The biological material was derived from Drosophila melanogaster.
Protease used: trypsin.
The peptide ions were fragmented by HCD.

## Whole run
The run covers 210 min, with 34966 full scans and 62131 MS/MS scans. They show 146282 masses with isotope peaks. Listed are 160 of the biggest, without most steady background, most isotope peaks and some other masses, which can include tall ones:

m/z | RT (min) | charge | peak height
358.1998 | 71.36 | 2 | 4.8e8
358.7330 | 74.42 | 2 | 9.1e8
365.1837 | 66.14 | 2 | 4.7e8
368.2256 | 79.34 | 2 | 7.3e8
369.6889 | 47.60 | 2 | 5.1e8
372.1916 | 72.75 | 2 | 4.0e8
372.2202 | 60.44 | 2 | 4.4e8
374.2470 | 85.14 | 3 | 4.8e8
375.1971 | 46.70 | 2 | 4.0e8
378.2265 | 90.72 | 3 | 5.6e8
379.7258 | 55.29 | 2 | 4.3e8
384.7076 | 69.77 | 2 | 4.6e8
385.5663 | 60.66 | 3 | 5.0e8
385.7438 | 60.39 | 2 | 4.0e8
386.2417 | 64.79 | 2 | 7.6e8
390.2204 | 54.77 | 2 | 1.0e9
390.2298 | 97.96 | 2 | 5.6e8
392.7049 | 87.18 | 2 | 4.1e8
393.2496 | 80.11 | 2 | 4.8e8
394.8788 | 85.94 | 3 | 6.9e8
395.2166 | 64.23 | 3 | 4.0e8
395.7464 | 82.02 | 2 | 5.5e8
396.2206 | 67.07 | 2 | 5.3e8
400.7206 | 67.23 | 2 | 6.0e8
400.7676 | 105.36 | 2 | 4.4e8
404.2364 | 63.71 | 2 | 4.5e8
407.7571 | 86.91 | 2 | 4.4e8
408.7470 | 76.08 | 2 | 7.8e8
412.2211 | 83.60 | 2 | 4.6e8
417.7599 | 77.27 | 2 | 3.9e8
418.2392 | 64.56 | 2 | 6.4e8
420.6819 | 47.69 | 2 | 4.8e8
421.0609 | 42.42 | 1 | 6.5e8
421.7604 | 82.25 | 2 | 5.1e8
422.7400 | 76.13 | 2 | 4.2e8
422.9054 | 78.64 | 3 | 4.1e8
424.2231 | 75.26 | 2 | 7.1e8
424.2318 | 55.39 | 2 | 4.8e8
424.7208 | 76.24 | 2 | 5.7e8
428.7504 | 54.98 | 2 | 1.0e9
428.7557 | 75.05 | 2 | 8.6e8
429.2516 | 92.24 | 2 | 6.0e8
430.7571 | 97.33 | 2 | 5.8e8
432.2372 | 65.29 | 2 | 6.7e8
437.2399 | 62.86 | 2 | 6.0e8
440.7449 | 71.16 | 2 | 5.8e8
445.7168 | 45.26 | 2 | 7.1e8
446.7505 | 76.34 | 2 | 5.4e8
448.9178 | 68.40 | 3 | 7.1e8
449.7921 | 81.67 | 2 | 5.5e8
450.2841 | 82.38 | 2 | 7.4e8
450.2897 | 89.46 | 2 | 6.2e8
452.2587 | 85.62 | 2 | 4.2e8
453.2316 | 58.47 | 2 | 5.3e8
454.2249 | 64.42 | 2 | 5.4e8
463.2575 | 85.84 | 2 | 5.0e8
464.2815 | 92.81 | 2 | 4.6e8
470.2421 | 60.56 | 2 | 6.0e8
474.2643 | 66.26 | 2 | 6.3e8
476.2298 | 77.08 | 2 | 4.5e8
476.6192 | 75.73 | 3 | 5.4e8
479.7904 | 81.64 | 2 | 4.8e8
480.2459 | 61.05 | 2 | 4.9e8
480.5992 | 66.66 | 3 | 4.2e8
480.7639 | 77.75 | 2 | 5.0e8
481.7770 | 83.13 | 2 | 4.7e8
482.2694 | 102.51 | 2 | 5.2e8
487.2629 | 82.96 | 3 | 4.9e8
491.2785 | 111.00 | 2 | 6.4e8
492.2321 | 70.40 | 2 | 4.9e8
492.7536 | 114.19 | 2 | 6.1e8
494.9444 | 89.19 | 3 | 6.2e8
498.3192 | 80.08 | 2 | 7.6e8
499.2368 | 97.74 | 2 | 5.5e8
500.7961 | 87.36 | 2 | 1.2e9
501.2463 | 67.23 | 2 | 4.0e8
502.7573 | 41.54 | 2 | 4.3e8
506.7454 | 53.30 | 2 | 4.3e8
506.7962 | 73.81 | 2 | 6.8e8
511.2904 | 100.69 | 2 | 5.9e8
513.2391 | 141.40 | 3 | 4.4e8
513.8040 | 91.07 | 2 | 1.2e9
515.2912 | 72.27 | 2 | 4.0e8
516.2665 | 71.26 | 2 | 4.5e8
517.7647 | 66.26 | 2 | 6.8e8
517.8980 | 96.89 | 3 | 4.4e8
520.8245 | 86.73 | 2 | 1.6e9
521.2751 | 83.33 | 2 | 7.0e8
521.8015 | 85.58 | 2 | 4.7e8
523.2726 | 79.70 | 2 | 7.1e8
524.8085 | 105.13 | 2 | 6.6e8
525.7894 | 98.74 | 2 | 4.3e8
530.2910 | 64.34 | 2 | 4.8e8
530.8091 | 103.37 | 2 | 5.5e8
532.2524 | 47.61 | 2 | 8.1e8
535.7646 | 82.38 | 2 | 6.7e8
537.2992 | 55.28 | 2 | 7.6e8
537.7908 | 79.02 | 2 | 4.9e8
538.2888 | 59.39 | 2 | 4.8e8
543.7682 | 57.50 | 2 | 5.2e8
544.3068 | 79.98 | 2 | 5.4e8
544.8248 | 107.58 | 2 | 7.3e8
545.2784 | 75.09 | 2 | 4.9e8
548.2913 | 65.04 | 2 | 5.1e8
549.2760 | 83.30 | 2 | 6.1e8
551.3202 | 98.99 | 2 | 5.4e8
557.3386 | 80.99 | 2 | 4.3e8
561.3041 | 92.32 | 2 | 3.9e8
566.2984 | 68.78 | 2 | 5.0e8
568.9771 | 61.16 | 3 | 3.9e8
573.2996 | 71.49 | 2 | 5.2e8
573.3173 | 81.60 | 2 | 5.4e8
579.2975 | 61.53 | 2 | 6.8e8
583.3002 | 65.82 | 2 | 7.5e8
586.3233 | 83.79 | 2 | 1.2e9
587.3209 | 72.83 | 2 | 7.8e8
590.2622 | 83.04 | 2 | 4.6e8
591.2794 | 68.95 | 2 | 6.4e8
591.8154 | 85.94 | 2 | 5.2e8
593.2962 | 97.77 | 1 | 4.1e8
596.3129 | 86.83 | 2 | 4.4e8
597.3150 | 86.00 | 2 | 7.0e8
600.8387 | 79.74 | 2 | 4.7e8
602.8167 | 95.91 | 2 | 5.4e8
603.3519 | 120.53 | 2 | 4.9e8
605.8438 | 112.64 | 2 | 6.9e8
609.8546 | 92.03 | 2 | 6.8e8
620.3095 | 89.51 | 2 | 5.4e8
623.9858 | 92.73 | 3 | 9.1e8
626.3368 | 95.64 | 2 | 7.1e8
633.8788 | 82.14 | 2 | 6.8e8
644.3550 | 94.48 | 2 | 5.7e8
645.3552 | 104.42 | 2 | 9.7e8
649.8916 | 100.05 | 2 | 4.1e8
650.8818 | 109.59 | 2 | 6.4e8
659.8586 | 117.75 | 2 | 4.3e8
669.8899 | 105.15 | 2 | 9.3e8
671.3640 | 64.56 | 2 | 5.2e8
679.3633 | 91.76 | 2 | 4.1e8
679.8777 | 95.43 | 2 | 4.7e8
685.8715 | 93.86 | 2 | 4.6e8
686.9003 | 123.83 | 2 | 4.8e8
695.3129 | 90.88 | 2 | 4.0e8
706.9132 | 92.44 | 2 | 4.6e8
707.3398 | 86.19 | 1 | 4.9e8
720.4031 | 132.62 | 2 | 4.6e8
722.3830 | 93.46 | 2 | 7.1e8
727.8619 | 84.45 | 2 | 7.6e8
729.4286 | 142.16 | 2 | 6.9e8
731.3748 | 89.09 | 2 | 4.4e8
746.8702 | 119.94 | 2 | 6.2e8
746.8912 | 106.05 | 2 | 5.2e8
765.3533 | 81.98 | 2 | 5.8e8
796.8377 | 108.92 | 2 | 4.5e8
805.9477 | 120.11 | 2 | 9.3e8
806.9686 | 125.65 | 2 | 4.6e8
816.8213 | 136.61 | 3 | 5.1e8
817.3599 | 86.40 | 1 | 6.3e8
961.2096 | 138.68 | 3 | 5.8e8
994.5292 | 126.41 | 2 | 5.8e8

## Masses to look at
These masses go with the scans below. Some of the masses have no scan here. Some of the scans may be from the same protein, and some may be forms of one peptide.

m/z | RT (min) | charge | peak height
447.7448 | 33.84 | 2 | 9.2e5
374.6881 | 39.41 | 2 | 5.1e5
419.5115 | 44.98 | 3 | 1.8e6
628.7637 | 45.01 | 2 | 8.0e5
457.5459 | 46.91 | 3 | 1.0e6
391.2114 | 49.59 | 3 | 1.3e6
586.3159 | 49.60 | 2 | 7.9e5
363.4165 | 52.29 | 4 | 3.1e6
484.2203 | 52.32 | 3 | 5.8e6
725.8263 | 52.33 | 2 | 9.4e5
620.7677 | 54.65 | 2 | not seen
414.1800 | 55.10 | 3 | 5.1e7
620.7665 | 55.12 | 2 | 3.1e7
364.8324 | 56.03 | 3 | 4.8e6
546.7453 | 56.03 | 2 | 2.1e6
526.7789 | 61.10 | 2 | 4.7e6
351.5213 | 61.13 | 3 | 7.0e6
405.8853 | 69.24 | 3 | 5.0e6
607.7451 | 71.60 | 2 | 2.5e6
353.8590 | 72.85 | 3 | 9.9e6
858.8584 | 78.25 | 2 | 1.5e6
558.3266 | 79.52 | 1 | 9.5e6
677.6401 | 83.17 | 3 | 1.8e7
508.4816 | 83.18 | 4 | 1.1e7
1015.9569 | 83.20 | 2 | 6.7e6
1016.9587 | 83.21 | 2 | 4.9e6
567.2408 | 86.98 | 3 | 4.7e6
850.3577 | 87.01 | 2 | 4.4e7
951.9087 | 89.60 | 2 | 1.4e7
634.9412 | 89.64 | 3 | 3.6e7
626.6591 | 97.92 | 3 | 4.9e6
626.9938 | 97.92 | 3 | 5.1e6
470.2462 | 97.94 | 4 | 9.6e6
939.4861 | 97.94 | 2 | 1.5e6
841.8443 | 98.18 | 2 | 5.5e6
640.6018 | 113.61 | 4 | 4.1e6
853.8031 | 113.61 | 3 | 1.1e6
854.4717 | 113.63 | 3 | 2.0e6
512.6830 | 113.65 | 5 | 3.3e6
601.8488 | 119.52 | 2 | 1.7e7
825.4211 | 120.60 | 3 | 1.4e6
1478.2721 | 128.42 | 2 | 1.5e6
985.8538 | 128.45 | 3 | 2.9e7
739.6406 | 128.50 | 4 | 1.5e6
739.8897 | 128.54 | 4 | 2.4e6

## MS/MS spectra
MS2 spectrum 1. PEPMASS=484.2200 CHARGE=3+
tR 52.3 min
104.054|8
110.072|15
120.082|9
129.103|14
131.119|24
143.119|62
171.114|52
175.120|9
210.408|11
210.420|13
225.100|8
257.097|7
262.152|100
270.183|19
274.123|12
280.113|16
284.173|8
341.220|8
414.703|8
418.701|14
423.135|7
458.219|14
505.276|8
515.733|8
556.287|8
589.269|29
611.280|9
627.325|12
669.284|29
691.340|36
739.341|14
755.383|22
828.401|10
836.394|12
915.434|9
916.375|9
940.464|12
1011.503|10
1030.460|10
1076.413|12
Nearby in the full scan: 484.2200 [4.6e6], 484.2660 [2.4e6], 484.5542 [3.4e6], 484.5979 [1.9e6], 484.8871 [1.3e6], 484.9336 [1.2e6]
Putative IDs:
* IC[Carbamidomethyl]FDSHGEKDSR (prob. 0.99)
From: Large ribosomal subunit protein mL64 (CRIF, Q9VP13)
Matched peaks:
175.120	y1
262.152	y2
505.276	y4
691.340	y6
828.401	y7
414.703	y7 2+
915.434	y8
458.219	y8 2+
1030.460	y9
515.733	y9 2+
589.269	y10 2+
669.284	y11 2+
274.123	b2
225.100	int. SH
423.135	int. C[Carbamidomethyl]FD
110.072	immonium H
120.082	immonium F
Likely co-fragmented peptide: AVVAVAGQGAAASNHK, 3+, precursor 484.27. Ions: b2 171.114, b3 270.183, y2 284.173, b4 341.220, y5 556.287, y6 627.325, y8 755.383, y10 940.464, y11 1011.503

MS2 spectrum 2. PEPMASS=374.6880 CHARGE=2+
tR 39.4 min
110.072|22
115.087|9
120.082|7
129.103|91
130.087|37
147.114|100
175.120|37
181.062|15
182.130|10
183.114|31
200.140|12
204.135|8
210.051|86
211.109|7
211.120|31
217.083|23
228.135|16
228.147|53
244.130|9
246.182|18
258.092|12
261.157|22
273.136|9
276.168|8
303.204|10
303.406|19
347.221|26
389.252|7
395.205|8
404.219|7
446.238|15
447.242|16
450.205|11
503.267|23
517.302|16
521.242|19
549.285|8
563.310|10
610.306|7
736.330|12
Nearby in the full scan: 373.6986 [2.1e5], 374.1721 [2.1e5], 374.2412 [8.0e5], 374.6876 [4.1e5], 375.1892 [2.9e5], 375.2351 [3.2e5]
Putative IDs:
* AC[Carbamidomethyl]LAEGK (prob. 0.95)
From: NADH dehydrogenase [ubiquinone] 1 alpha subcomplex subunit 8 (CG3683-RA, B3DML8)
Matched peaks:
147.114	y1
204.135	y2
404.219	y4
517.302	y5
129.103	y1-H2O
130.087	y1-NH3

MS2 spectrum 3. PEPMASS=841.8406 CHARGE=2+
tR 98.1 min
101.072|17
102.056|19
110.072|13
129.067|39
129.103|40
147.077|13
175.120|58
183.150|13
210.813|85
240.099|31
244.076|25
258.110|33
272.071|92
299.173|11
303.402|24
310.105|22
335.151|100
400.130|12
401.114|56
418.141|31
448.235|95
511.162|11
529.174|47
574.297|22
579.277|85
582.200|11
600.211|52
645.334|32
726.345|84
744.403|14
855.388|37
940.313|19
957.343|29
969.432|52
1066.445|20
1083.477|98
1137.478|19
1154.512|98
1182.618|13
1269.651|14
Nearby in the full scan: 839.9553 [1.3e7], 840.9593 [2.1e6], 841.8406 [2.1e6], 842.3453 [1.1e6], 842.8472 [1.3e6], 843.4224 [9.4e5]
Putative IDs:
* [Gln->pyro-Glu]-QC[Carbamidomethyl]EQANNEFMLC[Carbamidomethyl]R (prob. 0.99)
From: NADH dehydrogenase [ubiquinone] 1 alpha subcomplex subunit 8 (CG3683-RA, B3DML8)
Matched peaks:
175.120	y1
335.151	y2
448.235	y3
579.277	y4
726.345	y5
855.388	y6
969.432	y7
1083.477	y8
1154.512	y9
272.071	b2
401.114	b3
529.174	b4
600.211	b5
957.343	b8
1066.445	y8-NH3
1137.478	y9-NH3
511.162	b4-H2O
582.200	b5-H2O
940.313	b8-NH3
244.076	a2
240.099	int. EQ-H2O
258.110	int. EQ
400.130	int. C[Carbamidomethyl]EQ-H2O
418.141	int. C[Carbamidomethyl]EQ
101.072	immonium Q
102.056	immonium E

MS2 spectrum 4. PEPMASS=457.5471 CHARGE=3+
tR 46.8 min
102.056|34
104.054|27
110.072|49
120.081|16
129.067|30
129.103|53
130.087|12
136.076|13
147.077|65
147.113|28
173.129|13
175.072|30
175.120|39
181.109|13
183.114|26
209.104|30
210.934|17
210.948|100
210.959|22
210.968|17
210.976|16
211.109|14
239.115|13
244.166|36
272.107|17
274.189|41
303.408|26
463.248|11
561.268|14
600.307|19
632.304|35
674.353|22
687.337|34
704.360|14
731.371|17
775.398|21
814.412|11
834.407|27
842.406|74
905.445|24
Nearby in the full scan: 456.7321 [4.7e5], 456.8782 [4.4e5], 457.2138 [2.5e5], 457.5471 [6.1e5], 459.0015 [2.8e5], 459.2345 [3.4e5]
Putative IDs:
* SSGTMAFSHC[Carbamidomethyl]RK isolated at M+2 (prob. 0.99)
From: NADH dehydrogenase [ubiquinone] 1 alpha subcomplex subunit 8 (CG3683-RA, B3DML8)
Matched peaks:
147.113	y1
463.248	y3
600.307	y4
687.337	y5
834.407	y6
905.445	y7
175.072	b2
129.103	y1-H2O
130.087	y1-NH3
147.077	a2
104.054	immonium M
110.072	immonium H
120.081	immonium F

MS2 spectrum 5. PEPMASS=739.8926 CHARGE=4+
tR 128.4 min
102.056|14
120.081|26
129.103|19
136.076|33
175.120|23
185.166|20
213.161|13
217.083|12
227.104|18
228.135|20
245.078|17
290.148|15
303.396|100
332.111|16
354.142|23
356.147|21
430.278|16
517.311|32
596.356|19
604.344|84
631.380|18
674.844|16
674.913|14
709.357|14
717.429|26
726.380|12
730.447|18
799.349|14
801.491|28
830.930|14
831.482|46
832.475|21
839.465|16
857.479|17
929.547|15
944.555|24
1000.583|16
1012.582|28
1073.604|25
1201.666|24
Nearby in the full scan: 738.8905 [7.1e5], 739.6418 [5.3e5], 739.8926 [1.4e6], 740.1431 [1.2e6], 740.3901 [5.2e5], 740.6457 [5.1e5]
Putative IDs:
* VITNNTTLPEESELNVQELNLSSAALR isolated at M+1 (prob. 0.90)
From: NADH dehydrogenase [ubiquinone] 1 alpha subcomplex subunit 8 (CG3683-RA, B3DML8)
Matched peaks:
175.120	y1
430.278	y4
517.311	y5
604.344	y6
717.429	y7
944.555	y9
1073.604	y10
1201.666	y11
213.161	b2
857.479	b8
726.380	b7-H2O
839.465	b8-H2O
185.166	a2
356.147	int. PEE
102.056	immonium E

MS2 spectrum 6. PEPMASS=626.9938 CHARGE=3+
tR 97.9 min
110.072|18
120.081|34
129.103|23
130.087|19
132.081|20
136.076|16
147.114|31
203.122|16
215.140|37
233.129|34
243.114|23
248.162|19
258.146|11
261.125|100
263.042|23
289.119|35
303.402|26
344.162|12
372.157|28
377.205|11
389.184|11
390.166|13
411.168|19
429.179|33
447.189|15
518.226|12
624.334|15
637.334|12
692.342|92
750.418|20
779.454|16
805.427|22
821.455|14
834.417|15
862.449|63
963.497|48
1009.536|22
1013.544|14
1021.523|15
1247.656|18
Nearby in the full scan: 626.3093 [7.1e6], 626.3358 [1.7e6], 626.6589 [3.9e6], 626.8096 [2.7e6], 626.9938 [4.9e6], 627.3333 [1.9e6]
Putative IDs:
* LPYQEPHSWIHLTEK isolated at M+1 (prob. 0.90)
From: Large ribosomal subunit protein mL64 (CRIF, Q9VP13)
Matched peaks:
147.114	y1
377.205	y3
1013.544	y8
1247.656	y10
624.334	y10 2+
834.417	y13 2+
129.103	y1-H2O
130.087	y1-NH3
258.146	y2-H2O
110.072	immonium H
136.076	immonium Y

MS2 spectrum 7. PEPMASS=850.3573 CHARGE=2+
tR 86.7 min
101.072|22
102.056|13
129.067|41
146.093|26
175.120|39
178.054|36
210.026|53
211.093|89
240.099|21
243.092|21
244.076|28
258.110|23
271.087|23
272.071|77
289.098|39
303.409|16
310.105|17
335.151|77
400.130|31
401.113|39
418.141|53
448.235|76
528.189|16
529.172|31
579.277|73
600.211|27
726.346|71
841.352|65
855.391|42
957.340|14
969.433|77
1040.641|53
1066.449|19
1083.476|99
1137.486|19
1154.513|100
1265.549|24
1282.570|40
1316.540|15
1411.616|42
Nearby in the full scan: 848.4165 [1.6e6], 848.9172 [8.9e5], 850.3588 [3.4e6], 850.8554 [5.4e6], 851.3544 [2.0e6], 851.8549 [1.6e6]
Compared with scan 3, the neutral mass is about 17.03 Da heavier. Shared peaks include scan 3's y2, y3, y4, y5, y6, y7, y8 and y9. Moved by the same mass: that scan's b2 to 289.098, b3 to 418.141.
Putative IDs:
* QC[Carbamidomethyl]EQANNEFMLC[Carbamidomethyl]R (prob. 0.99)
From: NADH dehydrogenase [ubiquinone] 1 alpha subcomplex subunit 8 (CG3683-RA, B3DML8)
Matched peaks:
175.120	y1
335.151	y2
448.235	y3
579.277	y4
726.346	y5
855.391	y6
969.433	y7
1083.476	y8
1154.513	y9
1282.570	y10
1411.616	y11
289.098	b2
418.141	b3
1066.449	y8-NH3
1137.486	y9-NH3
1265.549	y10-NH3
271.087	b2-H2O
272.071	b2-NH3
400.130	b3-H2O
401.113	b3-NH3
528.189	b4-H2O
529.172	b4-NH3
600.211	b5-NH3
957.340	b8-NH3
101.072	a1
841.352	prec-H2O 2+
240.099	int. EQ-H2O
258.110	int. EQ
102.056	immonium E

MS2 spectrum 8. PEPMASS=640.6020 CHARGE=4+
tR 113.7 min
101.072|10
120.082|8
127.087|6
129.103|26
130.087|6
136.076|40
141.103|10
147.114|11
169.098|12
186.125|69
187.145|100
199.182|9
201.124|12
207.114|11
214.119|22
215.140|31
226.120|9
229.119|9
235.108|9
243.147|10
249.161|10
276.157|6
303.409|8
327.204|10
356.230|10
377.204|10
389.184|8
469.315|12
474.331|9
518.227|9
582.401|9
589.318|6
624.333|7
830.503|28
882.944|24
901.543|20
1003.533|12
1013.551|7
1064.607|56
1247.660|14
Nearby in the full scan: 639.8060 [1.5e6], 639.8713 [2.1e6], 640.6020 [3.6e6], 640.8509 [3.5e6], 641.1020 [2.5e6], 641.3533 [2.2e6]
Putative IDs:
* NVLLNKLPYQEPHSWIHLTEK (prob. 0.90)
From: Large ribosomal subunit protein mL64 (CRIF, Q9VP13)
Matched peaks:
147.114	y1
276.157	y2
377.204	y3
1013.551	y8
1247.660	y10
624.333	y10 2+
882.944	y14 2+
1003.533	y16 2+
214.119	b2
327.204	b3
129.103	y1-H2O
130.087	y1-NH3
186.125	a2
356.230	int. LNK
389.184	int. PYQ
469.315	int. LLNK
518.227	int. PYQE
101.072	immonium Q
136.076	immonium Y

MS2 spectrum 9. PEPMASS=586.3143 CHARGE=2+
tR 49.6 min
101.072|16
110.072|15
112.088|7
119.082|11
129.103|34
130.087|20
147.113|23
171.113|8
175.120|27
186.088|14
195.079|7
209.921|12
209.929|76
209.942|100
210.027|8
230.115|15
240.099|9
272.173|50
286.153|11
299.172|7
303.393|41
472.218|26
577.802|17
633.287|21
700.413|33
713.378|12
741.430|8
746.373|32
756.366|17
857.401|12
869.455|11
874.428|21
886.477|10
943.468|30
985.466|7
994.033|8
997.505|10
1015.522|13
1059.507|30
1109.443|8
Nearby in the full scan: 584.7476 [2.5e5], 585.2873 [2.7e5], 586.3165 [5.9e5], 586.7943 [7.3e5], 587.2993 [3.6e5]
Putative IDs:
* READAAAAIQR (prob. 0.99)
From: Large ribosomal subunit protein mL64 (CRIF, Q9VP13)
Matched peaks:
175.120	y1
700.413	y7
886.477	y9
1015.522	y10
286.153	b2
472.218	b4
756.366	b8
869.455	b9
997.505	b10
577.802	prec-NH3 2+
101.072	immonium Q
112.088	immonium R-NH3

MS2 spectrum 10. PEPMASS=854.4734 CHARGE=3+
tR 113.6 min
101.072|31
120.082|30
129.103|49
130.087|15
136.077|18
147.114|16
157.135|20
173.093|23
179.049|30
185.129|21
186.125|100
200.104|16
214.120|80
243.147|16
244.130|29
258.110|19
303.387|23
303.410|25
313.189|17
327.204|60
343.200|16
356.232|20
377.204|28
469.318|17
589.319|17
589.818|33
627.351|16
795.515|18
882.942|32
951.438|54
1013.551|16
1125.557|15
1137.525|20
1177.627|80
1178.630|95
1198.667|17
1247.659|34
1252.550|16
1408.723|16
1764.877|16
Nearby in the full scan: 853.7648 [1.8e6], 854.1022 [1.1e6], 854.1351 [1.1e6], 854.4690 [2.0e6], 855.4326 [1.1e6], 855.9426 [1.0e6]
Putative IDs:
* NVLLNKLPYQEPHSWIHLTEK isolated at M+2 (prob. 0.90)
From: Large ribosomal subunit protein mL64 (CRIF, Q9VP13)
Matched peaks:
147.114	y1
377.204	y3
627.351	y5
1013.551	y8
1247.659	y10
1764.877	y14
882.942	y14 2+
214.120	b2
327.204	b3
795.515	b7
129.103	y1-H2O
130.087	y1-NH3
186.125	a2
356.232	int. LNK
469.318	int. LLNK
101.072	immonium Q
136.077	immonium Y

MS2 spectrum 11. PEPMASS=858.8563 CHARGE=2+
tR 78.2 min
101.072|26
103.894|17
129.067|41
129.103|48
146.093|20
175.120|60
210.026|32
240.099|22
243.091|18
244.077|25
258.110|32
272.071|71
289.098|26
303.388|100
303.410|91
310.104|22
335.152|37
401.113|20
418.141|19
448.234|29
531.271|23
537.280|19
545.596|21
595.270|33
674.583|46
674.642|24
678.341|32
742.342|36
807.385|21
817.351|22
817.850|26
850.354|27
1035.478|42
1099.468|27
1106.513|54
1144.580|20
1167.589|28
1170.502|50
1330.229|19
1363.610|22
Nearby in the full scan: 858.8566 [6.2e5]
Putative IDs:
* QC[Carbamidomethyl]EQANNEFM[Oxidation]LC[Carbamidomethyl]R isolated at M+1 (prob. 0.99)
From: NADH dehydrogenase [ubiquinone] 1 alpha subcomplex subunit 8 (CG3683-RA, B3DML8)
Matched peaks:
175.120	y1
335.152	y2
448.234	y3
595.270	y4
742.342	y5
1099.468	y8
1170.502	y9
289.098	b2
418.141	b3
531.271	y4-CH4SO
678.341	y5-CH4SO
807.385	y6-CH4SO
1035.478	y8-CH4SO
1106.513	y9-CH4SO
1363.610	y11-CH4SO
272.071	b2-NH3
401.113	b3-NH3
101.072	a1

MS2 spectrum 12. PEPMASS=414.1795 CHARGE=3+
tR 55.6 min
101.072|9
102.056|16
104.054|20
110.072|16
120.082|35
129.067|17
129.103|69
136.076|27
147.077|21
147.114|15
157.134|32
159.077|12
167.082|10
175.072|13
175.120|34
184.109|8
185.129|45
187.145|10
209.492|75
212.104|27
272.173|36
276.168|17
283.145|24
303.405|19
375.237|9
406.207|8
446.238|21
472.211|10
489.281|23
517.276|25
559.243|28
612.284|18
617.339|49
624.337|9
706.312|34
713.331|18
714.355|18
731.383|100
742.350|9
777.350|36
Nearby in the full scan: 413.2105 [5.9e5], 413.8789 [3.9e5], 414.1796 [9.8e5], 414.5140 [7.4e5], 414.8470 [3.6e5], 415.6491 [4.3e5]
Putative IDs:
* SSGTMAFSHC[Carbamidomethyl]R (prob. 0.99)
From: NADH dehydrogenase [ubiquinone] 1 alpha subcomplex subunit 8 (CG3683-RA, B3DML8)
Matched peaks:
175.120	y1
472.211	y3
559.243	y4
706.312	y5
777.350	y6
175.072	b2
147.077	a2
104.054	immonium M
110.072	immonium H
120.082	immonium F

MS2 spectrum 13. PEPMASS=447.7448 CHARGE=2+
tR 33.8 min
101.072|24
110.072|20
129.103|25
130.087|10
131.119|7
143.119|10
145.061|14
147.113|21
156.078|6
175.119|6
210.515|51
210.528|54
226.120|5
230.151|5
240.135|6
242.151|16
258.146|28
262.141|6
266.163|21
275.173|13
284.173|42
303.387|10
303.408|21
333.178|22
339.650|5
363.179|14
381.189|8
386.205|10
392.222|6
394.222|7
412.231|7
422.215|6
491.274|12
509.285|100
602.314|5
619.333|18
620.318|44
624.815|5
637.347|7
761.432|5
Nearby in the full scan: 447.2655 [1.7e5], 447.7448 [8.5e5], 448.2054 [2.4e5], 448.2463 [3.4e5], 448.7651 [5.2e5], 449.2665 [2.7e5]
Putative IDs:
* SGLQPQHK (prob. 0.99)
From: Large ribosomal subunit protein mL64 (CRIF, Q9VP13)
Matched peaks:
147.113	y1
284.173	y2
412.231	y3
509.285	y4
637.347	y5
145.061	b2
258.146	b3
386.205	b4
129.103	y1-H2O
130.087	y1-NH3
266.163	y2-H2O
394.222	y3-H2O
491.274	y4-H2O
620.318	y5-NH3
240.135	b3-H2O
230.151	a3
226.120	int. QP
242.151	int. LQ
363.179	int. PQH
101.072	immonium Q
110.072	immonium H

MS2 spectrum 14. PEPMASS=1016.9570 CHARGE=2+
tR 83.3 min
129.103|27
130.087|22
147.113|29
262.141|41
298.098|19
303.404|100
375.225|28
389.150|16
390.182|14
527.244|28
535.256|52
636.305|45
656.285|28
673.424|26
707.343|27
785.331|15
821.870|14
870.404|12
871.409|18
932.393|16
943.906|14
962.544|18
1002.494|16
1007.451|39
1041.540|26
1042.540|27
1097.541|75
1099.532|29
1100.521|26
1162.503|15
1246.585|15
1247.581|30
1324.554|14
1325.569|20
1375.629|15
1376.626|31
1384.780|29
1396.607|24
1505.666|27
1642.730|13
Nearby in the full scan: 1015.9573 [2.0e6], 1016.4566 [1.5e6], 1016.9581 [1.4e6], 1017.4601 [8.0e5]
Putative IDs:
* KTC[Carbamidomethyl]HEEFTQYATC[Carbamidomethyl]LDK isolated at M+2 (prob. 0.85)
* KTC[Carbamidomethyl]HEEFTQ[Deamidated]YATC[Carbamidomethyl]LDK isolated at M+1 (prob. 0.15)
The extra dalton could be deamidation or an isotope peak.
From: NADH dehydrogenase [ubiquinone] 1 alpha subcomplex subunit 8 (CG3683-RA, B3DML8)
Matched peaks for the first candidate:
147.113	y1
262.141	y2
375.225	y3
535.256	y4
636.305	y5
707.343	y6
870.404	y7
1246.585	y10
1375.629	y11
390.182	b3
527.244	b4
656.285	b5
785.331	b6
932.393	b7
129.103	y1-H2O
130.087	y1-NH3
1007.451	prec-NH3 2+
298.098	int. C[Carbamidomethyl]H
389.150	int. C[Carbamidomethyl]LD
871.409	y7 13C
1247.581	y10 13C
1376.626	y11 13C

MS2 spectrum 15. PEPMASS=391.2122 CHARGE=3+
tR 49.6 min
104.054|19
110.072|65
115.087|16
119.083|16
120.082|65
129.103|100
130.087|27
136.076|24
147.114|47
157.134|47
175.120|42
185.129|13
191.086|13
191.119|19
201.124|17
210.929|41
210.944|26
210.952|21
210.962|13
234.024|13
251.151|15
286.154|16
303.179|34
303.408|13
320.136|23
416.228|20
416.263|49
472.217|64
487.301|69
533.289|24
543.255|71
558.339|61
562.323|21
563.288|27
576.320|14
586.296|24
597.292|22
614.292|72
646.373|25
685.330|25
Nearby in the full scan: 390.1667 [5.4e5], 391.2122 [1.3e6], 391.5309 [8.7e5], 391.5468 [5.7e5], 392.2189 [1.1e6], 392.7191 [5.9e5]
Same neutral mass as scan 9, at another charge and at about the same time. The peaks in common include scan 9's b2, b4 and y1.
Putative IDs:
* READAAAAIQR (prob. 0.99)
From: Large ribosomal subunit protein mL64 (CRIF, Q9VP13)
Matched peaks:
175.120	y1
303.179	y2
416.263	y3
487.301	y4
558.339	y5
286.154	b2
472.217	b4
543.255	b5
614.292	b6
685.330	b7
586.296	a6

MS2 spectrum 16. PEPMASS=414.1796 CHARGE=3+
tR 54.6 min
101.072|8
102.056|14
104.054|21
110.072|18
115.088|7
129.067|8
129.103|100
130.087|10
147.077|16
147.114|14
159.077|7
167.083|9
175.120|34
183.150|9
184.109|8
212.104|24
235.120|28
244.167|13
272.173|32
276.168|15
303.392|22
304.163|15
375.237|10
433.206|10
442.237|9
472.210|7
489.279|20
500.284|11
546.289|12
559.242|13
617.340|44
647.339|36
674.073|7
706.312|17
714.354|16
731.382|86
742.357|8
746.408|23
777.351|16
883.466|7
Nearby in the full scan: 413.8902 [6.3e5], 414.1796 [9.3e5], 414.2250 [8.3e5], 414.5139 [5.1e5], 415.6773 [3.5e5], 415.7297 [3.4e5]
The same precursor as scan 12. Recurring here: that scan's y1, y3, y4, y5 and y6.
Putative IDs:
* SSGTMAFSHC[Carbamidomethyl]R (prob. 0.99)
From: NADH dehydrogenase [ubiquinone] 1 alpha subcomplex subunit 8 (CG3683-RA, B3DML8)
Matched peaks:
175.120	y1
472.210	y3
559.242	y4
706.312	y5
777.351	y6
147.077	a2
104.054	immonium M
110.072	immonium H
Likely co-fragmented peptide: MKPHVTIEER, 3+, precursor 413.89. Ions: y2 304.163, y3 433.206, y4 546.289, y5 647.339, y6 746.408, y7 883.466

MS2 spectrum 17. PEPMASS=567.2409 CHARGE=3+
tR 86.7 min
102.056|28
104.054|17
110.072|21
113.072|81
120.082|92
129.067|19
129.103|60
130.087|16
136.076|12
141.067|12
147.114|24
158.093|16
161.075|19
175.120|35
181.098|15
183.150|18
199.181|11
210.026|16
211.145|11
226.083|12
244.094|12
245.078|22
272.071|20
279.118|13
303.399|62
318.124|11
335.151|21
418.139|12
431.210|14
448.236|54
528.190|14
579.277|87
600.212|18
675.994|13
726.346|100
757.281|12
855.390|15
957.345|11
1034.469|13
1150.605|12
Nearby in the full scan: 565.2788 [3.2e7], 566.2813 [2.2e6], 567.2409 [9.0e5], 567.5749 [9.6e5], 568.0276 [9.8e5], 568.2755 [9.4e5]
The same neutral mass as scan 7, in a different charge state and at about the same time. Shared peaks include scan 7's b3, y1, y2, y3, y4, y5 and y6.
Putative IDs:
* QC[Carbamidomethyl]EQANNEFMLC[Carbamidomethyl]R (prob. 0.99)
From: NADH dehydrogenase [ubiquinone] 1 alpha subcomplex subunit 8 (CG3683-RA, B3DML8)
Matched peaks:
175.120	y1
335.151	y2
448.236	y3
579.277	y4
726.346	y5
855.390	y6
418.139	b3
158.093	y1-NH3
318.124	y2-NH3
431.210	y3-NH3
272.071	b2-NH3
528.190	b4-H2O
600.212	b5-NH3
957.345	b8-NH3
226.083	int. NE-H2O
244.094	int. NE
279.118	int. FM
102.056	immonium E
104.054	immonium M
120.082	immonium F

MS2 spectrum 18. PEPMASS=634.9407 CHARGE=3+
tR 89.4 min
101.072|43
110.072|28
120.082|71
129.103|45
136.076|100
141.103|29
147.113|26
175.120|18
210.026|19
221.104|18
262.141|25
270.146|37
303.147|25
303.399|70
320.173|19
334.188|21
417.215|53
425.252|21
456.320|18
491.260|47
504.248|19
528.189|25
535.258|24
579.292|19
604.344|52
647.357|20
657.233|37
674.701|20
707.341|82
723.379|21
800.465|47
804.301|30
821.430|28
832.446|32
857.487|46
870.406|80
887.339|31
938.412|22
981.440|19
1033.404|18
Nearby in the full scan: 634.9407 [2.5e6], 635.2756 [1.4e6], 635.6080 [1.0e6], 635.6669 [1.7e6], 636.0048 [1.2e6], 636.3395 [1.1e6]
Putative IDs:
* TC[Carbamidomethyl]HEEFTQYATC[Carbamidomethyl]LDK (prob. 0.99)
From: NADH dehydrogenase [ubiquinone] 1 alpha subcomplex subunit 8 (CG3683-RA, B3DML8)
Matched peaks:
147.113	y1
262.141	y2
535.258	y4
707.341	y6
870.406	y7
528.189	b4
657.233	b5
804.301	b6
1033.404	b8
129.103	y1-H2O
981.440	y8-NH3
887.339	b7-H2O
101.072	immonium Q
110.072	immonium H
120.082	immonium F
136.076	immonium Y

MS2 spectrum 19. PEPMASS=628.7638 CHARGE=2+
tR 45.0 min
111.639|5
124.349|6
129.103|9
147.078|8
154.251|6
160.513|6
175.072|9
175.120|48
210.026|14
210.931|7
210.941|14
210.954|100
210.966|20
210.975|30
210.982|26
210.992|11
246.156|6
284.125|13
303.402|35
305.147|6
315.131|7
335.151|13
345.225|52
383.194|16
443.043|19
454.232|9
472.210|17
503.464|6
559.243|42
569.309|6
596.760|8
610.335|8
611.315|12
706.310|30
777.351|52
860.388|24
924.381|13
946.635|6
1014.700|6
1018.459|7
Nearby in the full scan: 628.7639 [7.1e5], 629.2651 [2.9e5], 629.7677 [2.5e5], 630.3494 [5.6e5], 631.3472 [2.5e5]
Against scan 16, this peptide measures about 16.00 Da heavier. Shared peaks include scan 16's y1, y3, y4, y5 and y6.
Putative IDs:
* SSGTM[Oxidation]AFSHC[Carbamidomethyl]R (prob. 0.99)
From: NADH dehydrogenase [ubiquinone] 1 alpha subcomplex subunit 8 (CG3683-RA, B3DML8)
Matched peaks:
175.120	y1
335.151	y2
472.210	y3
559.243	y4
706.310	y5
777.351	y6
924.381	y7
175.072	b2
860.388	y7-CH4SO
1018.459	y9-CH4SO
315.131	b4-H2O
147.078	a2
596.760	prec-CH4SO 2+

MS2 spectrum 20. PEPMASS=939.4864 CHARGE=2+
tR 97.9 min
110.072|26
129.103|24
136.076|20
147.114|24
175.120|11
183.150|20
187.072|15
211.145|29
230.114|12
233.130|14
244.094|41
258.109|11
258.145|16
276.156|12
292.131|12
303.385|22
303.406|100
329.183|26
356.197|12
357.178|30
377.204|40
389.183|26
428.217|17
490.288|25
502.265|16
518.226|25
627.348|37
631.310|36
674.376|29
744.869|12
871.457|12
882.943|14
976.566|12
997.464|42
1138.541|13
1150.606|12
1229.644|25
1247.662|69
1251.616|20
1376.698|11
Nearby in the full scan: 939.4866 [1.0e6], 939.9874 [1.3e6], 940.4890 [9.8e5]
Against scan 8, this peptide measures about 681.42 Da lighter. The peaks in common include that scan's y1, y2, y3, y10 and y14 2+.
Putative IDs:
* LPYQEPHSWIHLTEK (prob. 0.99)
From: Large ribosomal subunit protein mL64 (CRIF, Q9VP13)
Matched peaks:
147.114	y1
276.156	y2
377.204	y3
490.288	y4
627.348	y5
1150.606	y9
1247.662	y10
1376.698	y11
882.943	y14 2+
211.145	b2
502.265	b4
631.310	b5
1138.541	b9
1251.616	b10
129.103	y1-H2O
258.145	y2-H2O
1229.644	y10-H2O
356.197	b3-H2O
183.150	a2
230.114	int. QE-CO
258.109	int. QE
292.131	int. YQ
389.183	int. PYQ
518.226	int. PYQE
110.072	immonium H
136.076	immonium Y

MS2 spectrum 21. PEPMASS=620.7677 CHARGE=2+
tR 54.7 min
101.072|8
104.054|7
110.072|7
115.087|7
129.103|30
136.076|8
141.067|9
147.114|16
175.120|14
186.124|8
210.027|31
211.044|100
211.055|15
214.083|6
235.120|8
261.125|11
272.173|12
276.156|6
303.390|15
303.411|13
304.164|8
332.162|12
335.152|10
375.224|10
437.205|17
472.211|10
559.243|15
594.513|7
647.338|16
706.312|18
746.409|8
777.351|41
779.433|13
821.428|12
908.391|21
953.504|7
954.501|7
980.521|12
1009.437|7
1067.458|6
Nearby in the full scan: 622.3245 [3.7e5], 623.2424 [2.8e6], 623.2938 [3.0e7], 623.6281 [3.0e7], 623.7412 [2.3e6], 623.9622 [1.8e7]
Same neutral mass as scan 16, in a different charge state and at about the same time. Shared peaks include scan 16's y1, y3, y4, y5 and y6.
Putative IDs:
* SSGTMAFSHC[Carbamidomethyl]R (prob. 0.99)
From: NADH dehydrogenase [ubiquinone] 1 alpha subcomplex subunit 8 (CG3683-RA, B3DML8)
Matched peaks:
175.120	y1
335.152	y2
472.211	y3
559.243	y4
706.312	y5
777.351	y6
908.391	y7
1009.437	y8
214.083	b3-H2O
104.054	immonium M
110.072	immonium H

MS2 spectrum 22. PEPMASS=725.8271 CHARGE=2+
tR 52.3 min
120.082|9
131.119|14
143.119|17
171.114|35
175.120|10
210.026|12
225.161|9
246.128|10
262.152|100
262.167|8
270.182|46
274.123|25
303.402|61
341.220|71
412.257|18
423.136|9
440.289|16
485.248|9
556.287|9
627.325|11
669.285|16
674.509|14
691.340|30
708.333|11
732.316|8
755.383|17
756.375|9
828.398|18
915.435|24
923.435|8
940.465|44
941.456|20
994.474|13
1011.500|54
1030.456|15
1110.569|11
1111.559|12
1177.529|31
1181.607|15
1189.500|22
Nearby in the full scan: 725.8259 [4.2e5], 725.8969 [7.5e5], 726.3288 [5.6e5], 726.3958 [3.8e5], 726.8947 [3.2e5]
Same neutral mass as scan 1, at another charge and at about the same time. Shared peaks include scan 1's b2, y1, y2, y6, y7, y8, y9 and y11 2+.
Putative IDs:
* IC[Carbamidomethyl]FDSHGEKDSR (prob. 0.99)
From: Large ribosomal subunit protein mL64 (CRIF, Q9VP13)
Matched peaks:
175.120	y1
262.152	y2
691.340	y6
828.398	y7
915.435	y8
1030.456	y9
1177.529	y10
669.285	y11 2+
274.123	b2
1189.500	b10
246.128	a2
423.136	int. C[Carbamidomethyl]FD
120.082	immonium F

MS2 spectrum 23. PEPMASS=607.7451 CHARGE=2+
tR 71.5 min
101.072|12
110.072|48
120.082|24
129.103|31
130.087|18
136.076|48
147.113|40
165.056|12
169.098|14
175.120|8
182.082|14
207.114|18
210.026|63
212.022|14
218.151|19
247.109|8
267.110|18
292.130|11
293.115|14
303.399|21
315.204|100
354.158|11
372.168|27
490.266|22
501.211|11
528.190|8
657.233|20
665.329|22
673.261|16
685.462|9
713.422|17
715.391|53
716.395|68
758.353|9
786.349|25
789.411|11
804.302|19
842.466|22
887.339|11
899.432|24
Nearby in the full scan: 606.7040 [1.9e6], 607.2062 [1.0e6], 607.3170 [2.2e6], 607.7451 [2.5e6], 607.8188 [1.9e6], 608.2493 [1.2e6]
Against scan 18, the neutral mass is about 688.32 Da lighter. The peaks in common include that scan's b4, b5 and b6. Moved by the same mass: that scan's y7 to 182.082 (y1 here).
Putative IDs:
* TC[Carbamidomethyl]HEEFTQY (prob. 0.85)
From: NADH dehydrogenase [ubiquinone] 1 alpha subcomplex subunit 8 (CG3683-RA, B3DML8)
Matched peaks:
182.082	y1
528.190	b4
657.233	b5
804.302	b6
292.130	y2-H2O
293.115	y2-NH3
887.339	b7-H2O
101.072	immonium Q
110.072	immonium H
120.082	immonium F
136.076	immonium Y

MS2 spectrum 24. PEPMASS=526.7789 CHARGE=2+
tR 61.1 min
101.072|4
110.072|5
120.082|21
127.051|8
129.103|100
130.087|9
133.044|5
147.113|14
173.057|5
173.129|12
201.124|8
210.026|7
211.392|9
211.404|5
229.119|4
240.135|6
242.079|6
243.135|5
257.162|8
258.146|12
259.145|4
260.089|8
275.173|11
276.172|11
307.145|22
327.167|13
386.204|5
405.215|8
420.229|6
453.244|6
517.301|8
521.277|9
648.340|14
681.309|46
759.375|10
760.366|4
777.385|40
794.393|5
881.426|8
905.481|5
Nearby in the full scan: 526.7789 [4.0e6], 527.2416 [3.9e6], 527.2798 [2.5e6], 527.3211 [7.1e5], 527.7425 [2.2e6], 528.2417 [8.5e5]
Putative IDs:
* FKEMLEQK (prob. 0.99)
From: Large ribosomal subunit protein mL64 (CRIF, Q9VP13)
Matched peaks:
147.113	y1
275.173	y2
517.301	y4
648.340	y5
777.385	y6
905.481	y7
453.244	y7 2+
276.172	b2
405.215	b3
129.103	y1-H2O
130.087	y1-NH3
257.162	y2-H2O
258.146	y2-NH3
386.204	y3-H2O
759.375	y6-H2O
259.145	b2-NH3
760.366	b6-H2O
101.072	immonium Q
120.082	immonium F

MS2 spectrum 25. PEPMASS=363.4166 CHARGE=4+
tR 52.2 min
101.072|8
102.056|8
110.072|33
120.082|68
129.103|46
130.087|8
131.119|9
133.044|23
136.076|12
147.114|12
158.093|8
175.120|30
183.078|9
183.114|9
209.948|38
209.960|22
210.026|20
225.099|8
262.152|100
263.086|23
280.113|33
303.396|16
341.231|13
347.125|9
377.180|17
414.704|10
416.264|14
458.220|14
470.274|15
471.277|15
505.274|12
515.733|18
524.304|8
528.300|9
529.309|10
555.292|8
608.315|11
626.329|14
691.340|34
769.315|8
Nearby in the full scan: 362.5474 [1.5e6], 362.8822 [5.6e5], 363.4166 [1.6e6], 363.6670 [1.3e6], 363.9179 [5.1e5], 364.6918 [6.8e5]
The same neutral mass as scan 1, at another charge and at about the same time. Shared peaks include scan 1's y1, y2, y4, y6, y7 2+, y8 2+ and y9 2+.
Putative IDs:
* IC[Carbamidomethyl]FDSHGEKDSR (prob. 0.99)
From: Large ribosomal subunit protein mL64 (CRIF, Q9VP13)
Matched peaks:
175.120	y1
262.152	y2
377.180	y3
505.274	y4
691.340	y6
414.704	y7 2+
458.220	y8 2+
515.733	y9 2+
158.093	y1-NH3
225.099	int. SH
102.056	immonium E
110.072	immonium H
120.082	immonium F
133.044	immonium C(cam)

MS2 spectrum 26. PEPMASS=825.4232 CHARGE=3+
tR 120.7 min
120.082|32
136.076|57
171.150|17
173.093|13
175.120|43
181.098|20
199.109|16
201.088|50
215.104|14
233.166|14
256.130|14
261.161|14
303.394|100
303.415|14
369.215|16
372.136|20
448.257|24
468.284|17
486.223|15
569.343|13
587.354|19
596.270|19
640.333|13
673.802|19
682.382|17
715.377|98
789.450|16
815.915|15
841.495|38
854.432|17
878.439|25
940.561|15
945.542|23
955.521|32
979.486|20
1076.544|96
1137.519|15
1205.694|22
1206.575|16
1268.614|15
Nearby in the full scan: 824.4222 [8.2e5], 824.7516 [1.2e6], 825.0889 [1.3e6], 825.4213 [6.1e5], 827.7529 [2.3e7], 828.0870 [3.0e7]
Putative IDs:
* AELPASLVGDVDVEPTYPQTVDR isolated at M+3 (prob. 0.90)
From: Large ribosomal subunit protein mL64 (CRIF, Q9VP13)
Matched peaks:
175.120	y1
715.377	y6
878.439	y7
979.486	y8
1076.544	y9
201.088	b2
682.382	b7
173.093	a2
256.130	int. PAS
369.215	int. LPAS
468.284	int. PASLV
136.076	immonium Y

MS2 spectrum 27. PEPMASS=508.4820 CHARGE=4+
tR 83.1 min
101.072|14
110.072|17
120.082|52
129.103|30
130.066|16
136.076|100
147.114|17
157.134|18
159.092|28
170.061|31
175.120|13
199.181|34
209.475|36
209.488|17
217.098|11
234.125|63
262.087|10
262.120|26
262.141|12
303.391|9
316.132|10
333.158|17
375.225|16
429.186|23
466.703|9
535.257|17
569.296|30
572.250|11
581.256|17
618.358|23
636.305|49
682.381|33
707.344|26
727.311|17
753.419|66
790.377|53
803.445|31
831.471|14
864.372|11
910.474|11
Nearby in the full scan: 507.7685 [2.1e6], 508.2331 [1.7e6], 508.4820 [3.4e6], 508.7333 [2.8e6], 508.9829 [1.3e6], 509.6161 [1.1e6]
Against scan 18, the neutral mass is about 128.10 Da heavier. The peaks in common include that scan's y1, y2, y4 and y6.
Putative IDs:
* KTC[Carbamidomethyl]HEEFTQYATC[Carbamidomethyl]LDK (prob. 0.99)
From: NADH dehydrogenase [ubiquinone] 1 alpha subcomplex subunit 8 (CG3683-RA, B3DML8)
Matched peaks:
147.114	y1
262.141	y2
375.225	y3
535.257	y4
636.305	y5
707.344	y6
466.703	b7 2+
581.256	b9 2+
129.103	y1-H2O
572.250	b9-H2O 2+
101.072	immonium Q
110.072	immonium H
120.082	immonium F
136.076	immonium Y

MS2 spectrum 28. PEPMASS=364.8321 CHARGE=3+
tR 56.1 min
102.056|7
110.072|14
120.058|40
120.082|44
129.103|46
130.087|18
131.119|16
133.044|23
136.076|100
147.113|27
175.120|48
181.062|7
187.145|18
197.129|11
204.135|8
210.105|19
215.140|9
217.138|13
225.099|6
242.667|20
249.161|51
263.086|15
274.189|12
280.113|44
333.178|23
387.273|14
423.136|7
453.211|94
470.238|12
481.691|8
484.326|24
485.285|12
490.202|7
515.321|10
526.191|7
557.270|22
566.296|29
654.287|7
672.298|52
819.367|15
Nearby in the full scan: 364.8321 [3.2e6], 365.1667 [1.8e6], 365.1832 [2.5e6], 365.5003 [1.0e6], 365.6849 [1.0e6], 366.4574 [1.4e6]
Against scan 1, the neutral mass is about 358.16 Da lighter. Shifted by that mass: scan 1's y4 to 147.113 (y1 here), y6 to 333.178 (y3 here), y7 to 470.238 (y4 here), y8 to 557.270 (y5 here), y9 to 672.298 (y6 here).
Putative IDs:
* IC[Carbamidomethyl]FDSHGEK (prob. 0.99)
From: Large ribosomal subunit protein mL64 (CRIF, Q9VP13)
Matched peaks:
147.113	y1
333.178	y3
470.238	y4
557.270	y5
672.298	y6
819.367	y7
490.202	y8 2+
129.103	y1-H2O
130.087	y1-NH3
453.211	y4-NH3
654.287	y6-H2O
481.691	y8-NH3 2+
423.136	int. C[Carbamidomethyl]FD
102.056	immonium E
110.072	immonium H
120.082	immonium F
133.044	immonium C(cam)

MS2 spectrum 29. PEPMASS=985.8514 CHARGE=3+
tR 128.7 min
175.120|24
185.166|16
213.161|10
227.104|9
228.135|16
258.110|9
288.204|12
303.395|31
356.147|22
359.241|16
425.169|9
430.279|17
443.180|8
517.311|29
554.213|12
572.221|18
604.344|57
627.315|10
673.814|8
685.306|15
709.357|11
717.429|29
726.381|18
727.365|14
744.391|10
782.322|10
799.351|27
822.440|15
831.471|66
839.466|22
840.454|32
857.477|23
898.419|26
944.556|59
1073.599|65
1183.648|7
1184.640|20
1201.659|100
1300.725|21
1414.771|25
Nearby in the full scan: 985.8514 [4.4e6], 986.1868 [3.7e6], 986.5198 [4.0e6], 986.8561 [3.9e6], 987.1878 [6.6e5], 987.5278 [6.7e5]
Putative IDs:
* VITNNTTLPEESELNVQELNLSSAALR (prob. 0.99)
From: NADH dehydrogenase [ubiquinone] 1 alpha subcomplex subunit 8 (CG3683-RA, B3DML8)
Matched peaks:
175.120	y1
288.204	y2
359.241	y3
430.279	y4
517.311	y5
604.344	y6
717.429	y7
831.471	y8
944.556	y9
1073.599	y10
1201.659	y11
1300.725	y12
1414.771	y13
213.161	b2
744.391	b7
857.477	b8
1183.648	y11-H2O
1184.640	y11-NH3
726.381	b7-H2O
727.365	b7-NH3
839.466	b8-H2O
840.454	b8-NH3
185.166	a2
227.104	int. PE
228.135	int. LN
258.110	int. QE
356.147	int. PEE
443.180	int. PEES
572.221	int. PEESE
685.306	int. PEESEL

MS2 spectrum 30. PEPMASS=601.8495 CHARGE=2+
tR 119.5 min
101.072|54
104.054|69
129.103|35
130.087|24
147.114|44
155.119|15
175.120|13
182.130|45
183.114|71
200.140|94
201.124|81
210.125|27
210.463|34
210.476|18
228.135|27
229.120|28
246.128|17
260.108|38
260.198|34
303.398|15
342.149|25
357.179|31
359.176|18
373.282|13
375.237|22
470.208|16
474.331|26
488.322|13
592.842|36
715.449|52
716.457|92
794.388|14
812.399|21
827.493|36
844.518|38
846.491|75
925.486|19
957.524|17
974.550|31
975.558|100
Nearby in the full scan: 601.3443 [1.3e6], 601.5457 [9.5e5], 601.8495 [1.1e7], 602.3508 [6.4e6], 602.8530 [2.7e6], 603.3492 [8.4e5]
Putative IDs:
* QVMQLETLLK (prob. 0.99)
From: Large ribosomal subunit protein mL64 (CRIF, Q9VP13)
Matched peaks:
147.114	y1
260.198	y2
373.282	y3
474.331	y4
716.457	y6
844.518	y7
975.558	y8
228.135	b2
359.176	b3
129.103	y1-H2O
130.087	y1-NH3
827.493	y7-NH3
210.125	b2-H2O
342.149	b3-NH3
470.208	b4-NH3
812.399	b7-H2O
925.486	b8-H2O
101.072	a1
200.140	a2
592.842	prec-H2O 2+
260.108	int. MQ
104.054	immonium M
Likely co-fragmented peptide: DLQMINISLR, 2+, precursor 601.84. Ions: y1 175.120, b2 229.120, b3 357.179, y3 375.237, y4 488.322, y6 715.449, y7 846.491, y8 974.550

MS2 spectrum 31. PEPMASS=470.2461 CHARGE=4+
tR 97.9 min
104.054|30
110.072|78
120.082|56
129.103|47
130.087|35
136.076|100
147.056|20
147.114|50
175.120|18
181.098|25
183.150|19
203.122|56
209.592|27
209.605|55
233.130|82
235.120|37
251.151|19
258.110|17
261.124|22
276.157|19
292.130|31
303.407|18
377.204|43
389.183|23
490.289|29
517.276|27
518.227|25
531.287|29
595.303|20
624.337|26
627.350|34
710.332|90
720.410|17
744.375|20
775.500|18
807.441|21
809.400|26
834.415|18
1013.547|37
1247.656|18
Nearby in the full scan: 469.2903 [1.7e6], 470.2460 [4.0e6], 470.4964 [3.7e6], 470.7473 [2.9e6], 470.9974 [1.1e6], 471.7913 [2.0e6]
The same neutral mass as scan 20, in a different charge state and at about the same time. The peaks in common include that scan's y1, y2, y3, y4, y5 and y10.
Putative IDs:
* LPYQEPHSWIHLTEK (prob. 0.99)
From: Large ribosomal subunit protein mL64 (CRIF, Q9VP13)
Matched peaks:
147.114	y1
276.157	y2
377.204	y3
490.289	y4
627.350	y5
1013.547	y8
1247.656	y10
624.337	y10 2+
834.415	y13 2+
129.103	y1-H2O
130.087	y1-NH3
744.375	y12-NH3 2+
183.150	a2
389.183	int. PYQ
518.227	int. PYQE
110.072	immonium H
136.076	immonium Y

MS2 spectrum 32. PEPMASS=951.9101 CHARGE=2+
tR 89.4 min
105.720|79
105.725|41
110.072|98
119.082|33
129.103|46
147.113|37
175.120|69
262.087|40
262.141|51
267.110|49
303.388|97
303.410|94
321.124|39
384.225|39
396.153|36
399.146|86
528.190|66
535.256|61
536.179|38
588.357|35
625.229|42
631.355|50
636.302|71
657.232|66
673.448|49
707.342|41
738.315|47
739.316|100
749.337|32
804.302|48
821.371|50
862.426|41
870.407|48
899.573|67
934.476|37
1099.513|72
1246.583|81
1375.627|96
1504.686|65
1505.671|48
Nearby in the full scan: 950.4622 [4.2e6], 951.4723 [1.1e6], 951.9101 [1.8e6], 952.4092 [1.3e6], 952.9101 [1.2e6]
Same neutral mass as scan 18, at another charge and at about the same time. Shared peaks include scan 18's b4, b5, b6, y1, y2, y4, y6 and y7.
Putative IDs:
* TC[Carbamidomethyl]HEEFTQYATC[Carbamidomethyl]LDK (prob. 0.99)
From: NADH dehydrogenase [ubiquinone] 1 alpha subcomplex subunit 8 (CG3683-RA, B3DML8)
Matched peaks:
147.113	y1
262.141	y2
535.256	y4
636.302	y5
707.342	y6
870.407	y7
1099.513	y9
1246.583	y10
1375.627	y11
821.371	y13 2+
262.087	b2
399.146	b3
528.190	b4
657.232	b5
804.302	b6
129.103	y1-H2O
267.110	int. HE
396.153	int. HEE
110.072	immonium H

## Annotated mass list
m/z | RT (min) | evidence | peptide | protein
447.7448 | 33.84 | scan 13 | SGLQPQHK | CRIF
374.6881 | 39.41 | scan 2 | AC[Carbamidomethyl]LAEGK | NADH dehydrogenase [ubiquinone] 1 alpha subcomplex subunit 8 (B3DML8)
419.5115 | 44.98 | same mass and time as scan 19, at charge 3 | SSGTM[Oxidation]AFSHC[Carbamidomethyl]R | NADH dehydrogenase [ubiquinone] 1 alpha subcomplex subunit 8 (B3DML8)
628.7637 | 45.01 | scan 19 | SSGTM[Oxidation]AFSHC[Carbamidomethyl]R | NADH dehydrogenase [ubiquinone] 1 alpha subcomplex subunit 8 (B3DML8)
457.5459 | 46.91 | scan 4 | SSGTMAFSHC[Carbamidomethyl]RK isolated at M+2 | NADH dehydrogenase [ubiquinone] 1 alpha subcomplex subunit 8 (B3DML8)
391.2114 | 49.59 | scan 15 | READAAAAIQR | CRIF
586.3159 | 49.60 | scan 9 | READAAAAIQR | CRIF
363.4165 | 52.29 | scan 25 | IC[Carbamidomethyl]FDSHGEKDSR | CRIF
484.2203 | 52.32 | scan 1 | IC[Carbamidomethyl]FDSHGEKDSR | CRIF
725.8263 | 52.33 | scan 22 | IC[Carbamidomethyl]FDSHGEKDSR | CRIF
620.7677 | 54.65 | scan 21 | SSGTMAFSHC[Carbamidomethyl]R | NADH dehydrogenase [ubiquinone] 1 alpha subcomplex subunit 8 (B3DML8)
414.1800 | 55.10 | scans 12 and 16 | SSGTMAFSHC[Carbamidomethyl]R | NADH dehydrogenase [ubiquinone] 1 alpha subcomplex subunit 8 (B3DML8)
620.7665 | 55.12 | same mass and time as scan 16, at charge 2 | SSGTMAFSHC[Carbamidomethyl]R | NADH dehydrogenase [ubiquinone] 1 alpha subcomplex subunit 8 (B3DML8)
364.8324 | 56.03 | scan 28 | IC[Carbamidomethyl]FDSHGEK | CRIF
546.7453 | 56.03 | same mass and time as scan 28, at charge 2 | IC[Carbamidomethyl]FDSHGEK | CRIF
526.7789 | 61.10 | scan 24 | FKEMLEQK | CRIF
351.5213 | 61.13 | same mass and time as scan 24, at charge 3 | FKEMLEQK | CRIF
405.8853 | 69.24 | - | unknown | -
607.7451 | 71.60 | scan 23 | TC[Carbamidomethyl]HEEFTQY | NADH dehydrogenase [ubiquinone] 1 alpha subcomplex subunit 8 (B3DML8)
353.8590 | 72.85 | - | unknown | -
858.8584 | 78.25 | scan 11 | QC[Carbamidomethyl]EQANNEFM[Oxidation]LC[Carbamidomethyl]R isolated at M+1 | NADH dehydrogenase [ubiquinone] 1 alpha subcomplex subunit 8 (B3DML8)
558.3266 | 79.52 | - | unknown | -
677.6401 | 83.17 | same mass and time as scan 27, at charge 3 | KTC[Carbamidomethyl]HEEFTQYATC[Carbamidomethyl]LDK | NADH dehydrogenase [ubiquinone] 1 alpha subcomplex subunit 8 (B3DML8)
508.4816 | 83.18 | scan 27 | KTC[Carbamidomethyl]HEEFTQYATC[Carbamidomethyl]LDK | NADH dehydrogenase [ubiquinone] 1 alpha subcomplex subunit 8 (B3DML8)
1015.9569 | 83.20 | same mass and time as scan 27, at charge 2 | KTC[Carbamidomethyl]HEEFTQYATC[Carbamidomethyl]LDK | NADH dehydrogenase [ubiquinone] 1 alpha subcomplex subunit 8 (B3DML8)
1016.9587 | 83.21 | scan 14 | KTC[Carbamidomethyl]HEEFTQYATC[Carbamidomethyl]LDK isolated at M+2 | NADH dehydrogenase [ubiquinone] 1 alpha subcomplex subunit 8 (B3DML8)
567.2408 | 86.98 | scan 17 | QC[Carbamidomethyl]EQANNEFMLC[Carbamidomethyl]R | NADH dehydrogenase [ubiquinone] 1 alpha subcomplex subunit 8 (B3DML8)
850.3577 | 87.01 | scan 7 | QC[Carbamidomethyl]EQANNEFMLC[Carbamidomethyl]R | NADH dehydrogenase [ubiquinone] 1 alpha subcomplex subunit 8 (B3DML8)
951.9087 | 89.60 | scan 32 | TC[Carbamidomethyl]HEEFTQYATC[Carbamidomethyl]LDK | NADH dehydrogenase [ubiquinone] 1 alpha subcomplex subunit 8 (B3DML8)
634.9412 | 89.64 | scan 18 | TC[Carbamidomethyl]HEEFTQYATC[Carbamidomethyl]LDK | NADH dehydrogenase [ubiquinone] 1 alpha subcomplex subunit 8 (B3DML8)
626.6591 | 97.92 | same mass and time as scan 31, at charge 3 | LPYQEPHSWIHLTEK | CRIF
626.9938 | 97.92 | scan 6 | LPYQEPHSWIHLTEK isolated at M+1 | CRIF
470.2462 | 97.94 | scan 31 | LPYQEPHSWIHLTEK | CRIF
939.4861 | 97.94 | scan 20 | LPYQEPHSWIHLTEK | CRIF
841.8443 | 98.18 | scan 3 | [Gln->pyro-Glu]-QC[Carbamidomethyl]EQANNEFMLC[Carbamidomethyl]R | NADH dehydrogenase [ubiquinone] 1 alpha subcomplex subunit 8 (B3DML8)
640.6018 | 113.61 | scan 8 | NVLLNKLPYQEPHSWIHLTEK | CRIF
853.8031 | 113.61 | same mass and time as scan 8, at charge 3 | NVLLNKLPYQEPHSWIHLTEK | CRIF
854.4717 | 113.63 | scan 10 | NVLLNKLPYQEPHSWIHLTEK isolated at M+2 | CRIF
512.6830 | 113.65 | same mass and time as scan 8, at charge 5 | NVLLNKLPYQEPHSWIHLTEK | CRIF
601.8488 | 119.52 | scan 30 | QVMQLETLLK | CRIF
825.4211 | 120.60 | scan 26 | AELPASLVGDVDVEPTYPQTVDR isolated at M+3 | CRIF
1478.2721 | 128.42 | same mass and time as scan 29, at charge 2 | VITNNTTLPEESELNVQELNLSSAALR | NADH dehydrogenase [ubiquinone] 1 alpha subcomplex subunit 8 (B3DML8)
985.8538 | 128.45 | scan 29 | VITNNTTLPEESELNVQELNLSSAALR | NADH dehydrogenase [ubiquinone] 1 alpha subcomplex subunit 8 (B3DML8)
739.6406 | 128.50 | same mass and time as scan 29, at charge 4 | VITNNTTLPEESELNVQELNLSSAALR | NADH dehydrogenase [ubiquinone] 1 alpha subcomplex subunit 8 (B3DML8)
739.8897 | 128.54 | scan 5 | VITNNTTLPEESELNVQELNLSSAALR isolated at M+1 | NADH dehydrogenase [ubiquinone] 1 alpha subcomplex subunit 8 (B3DML8)

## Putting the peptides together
- Scans 1, 6, 8, 9, 10, 13, 15, 20, 22, 24, 25, 26, 28, 30 and 31: 9 peptides of Large ribosomal subunit protein mL64 (CRIF, Q9VP13). These scans cover residues 27-78, 97-118, 162-172 and 195-202 of its 232 residues.
- Scans 2, 3, 4, 5, 7, 11, 12, 14, 16, 17, 18, 19, 21, 23, 27, 29 and 32: 8 peptides of NADH dehydrogenase [ubiquinone] 1 alpha subcomplex subunit 8 (CG3683-RA, B3DML8). These scans cover residues 27-53, 62-74, 82-88 and 103-130 of its 200 residues.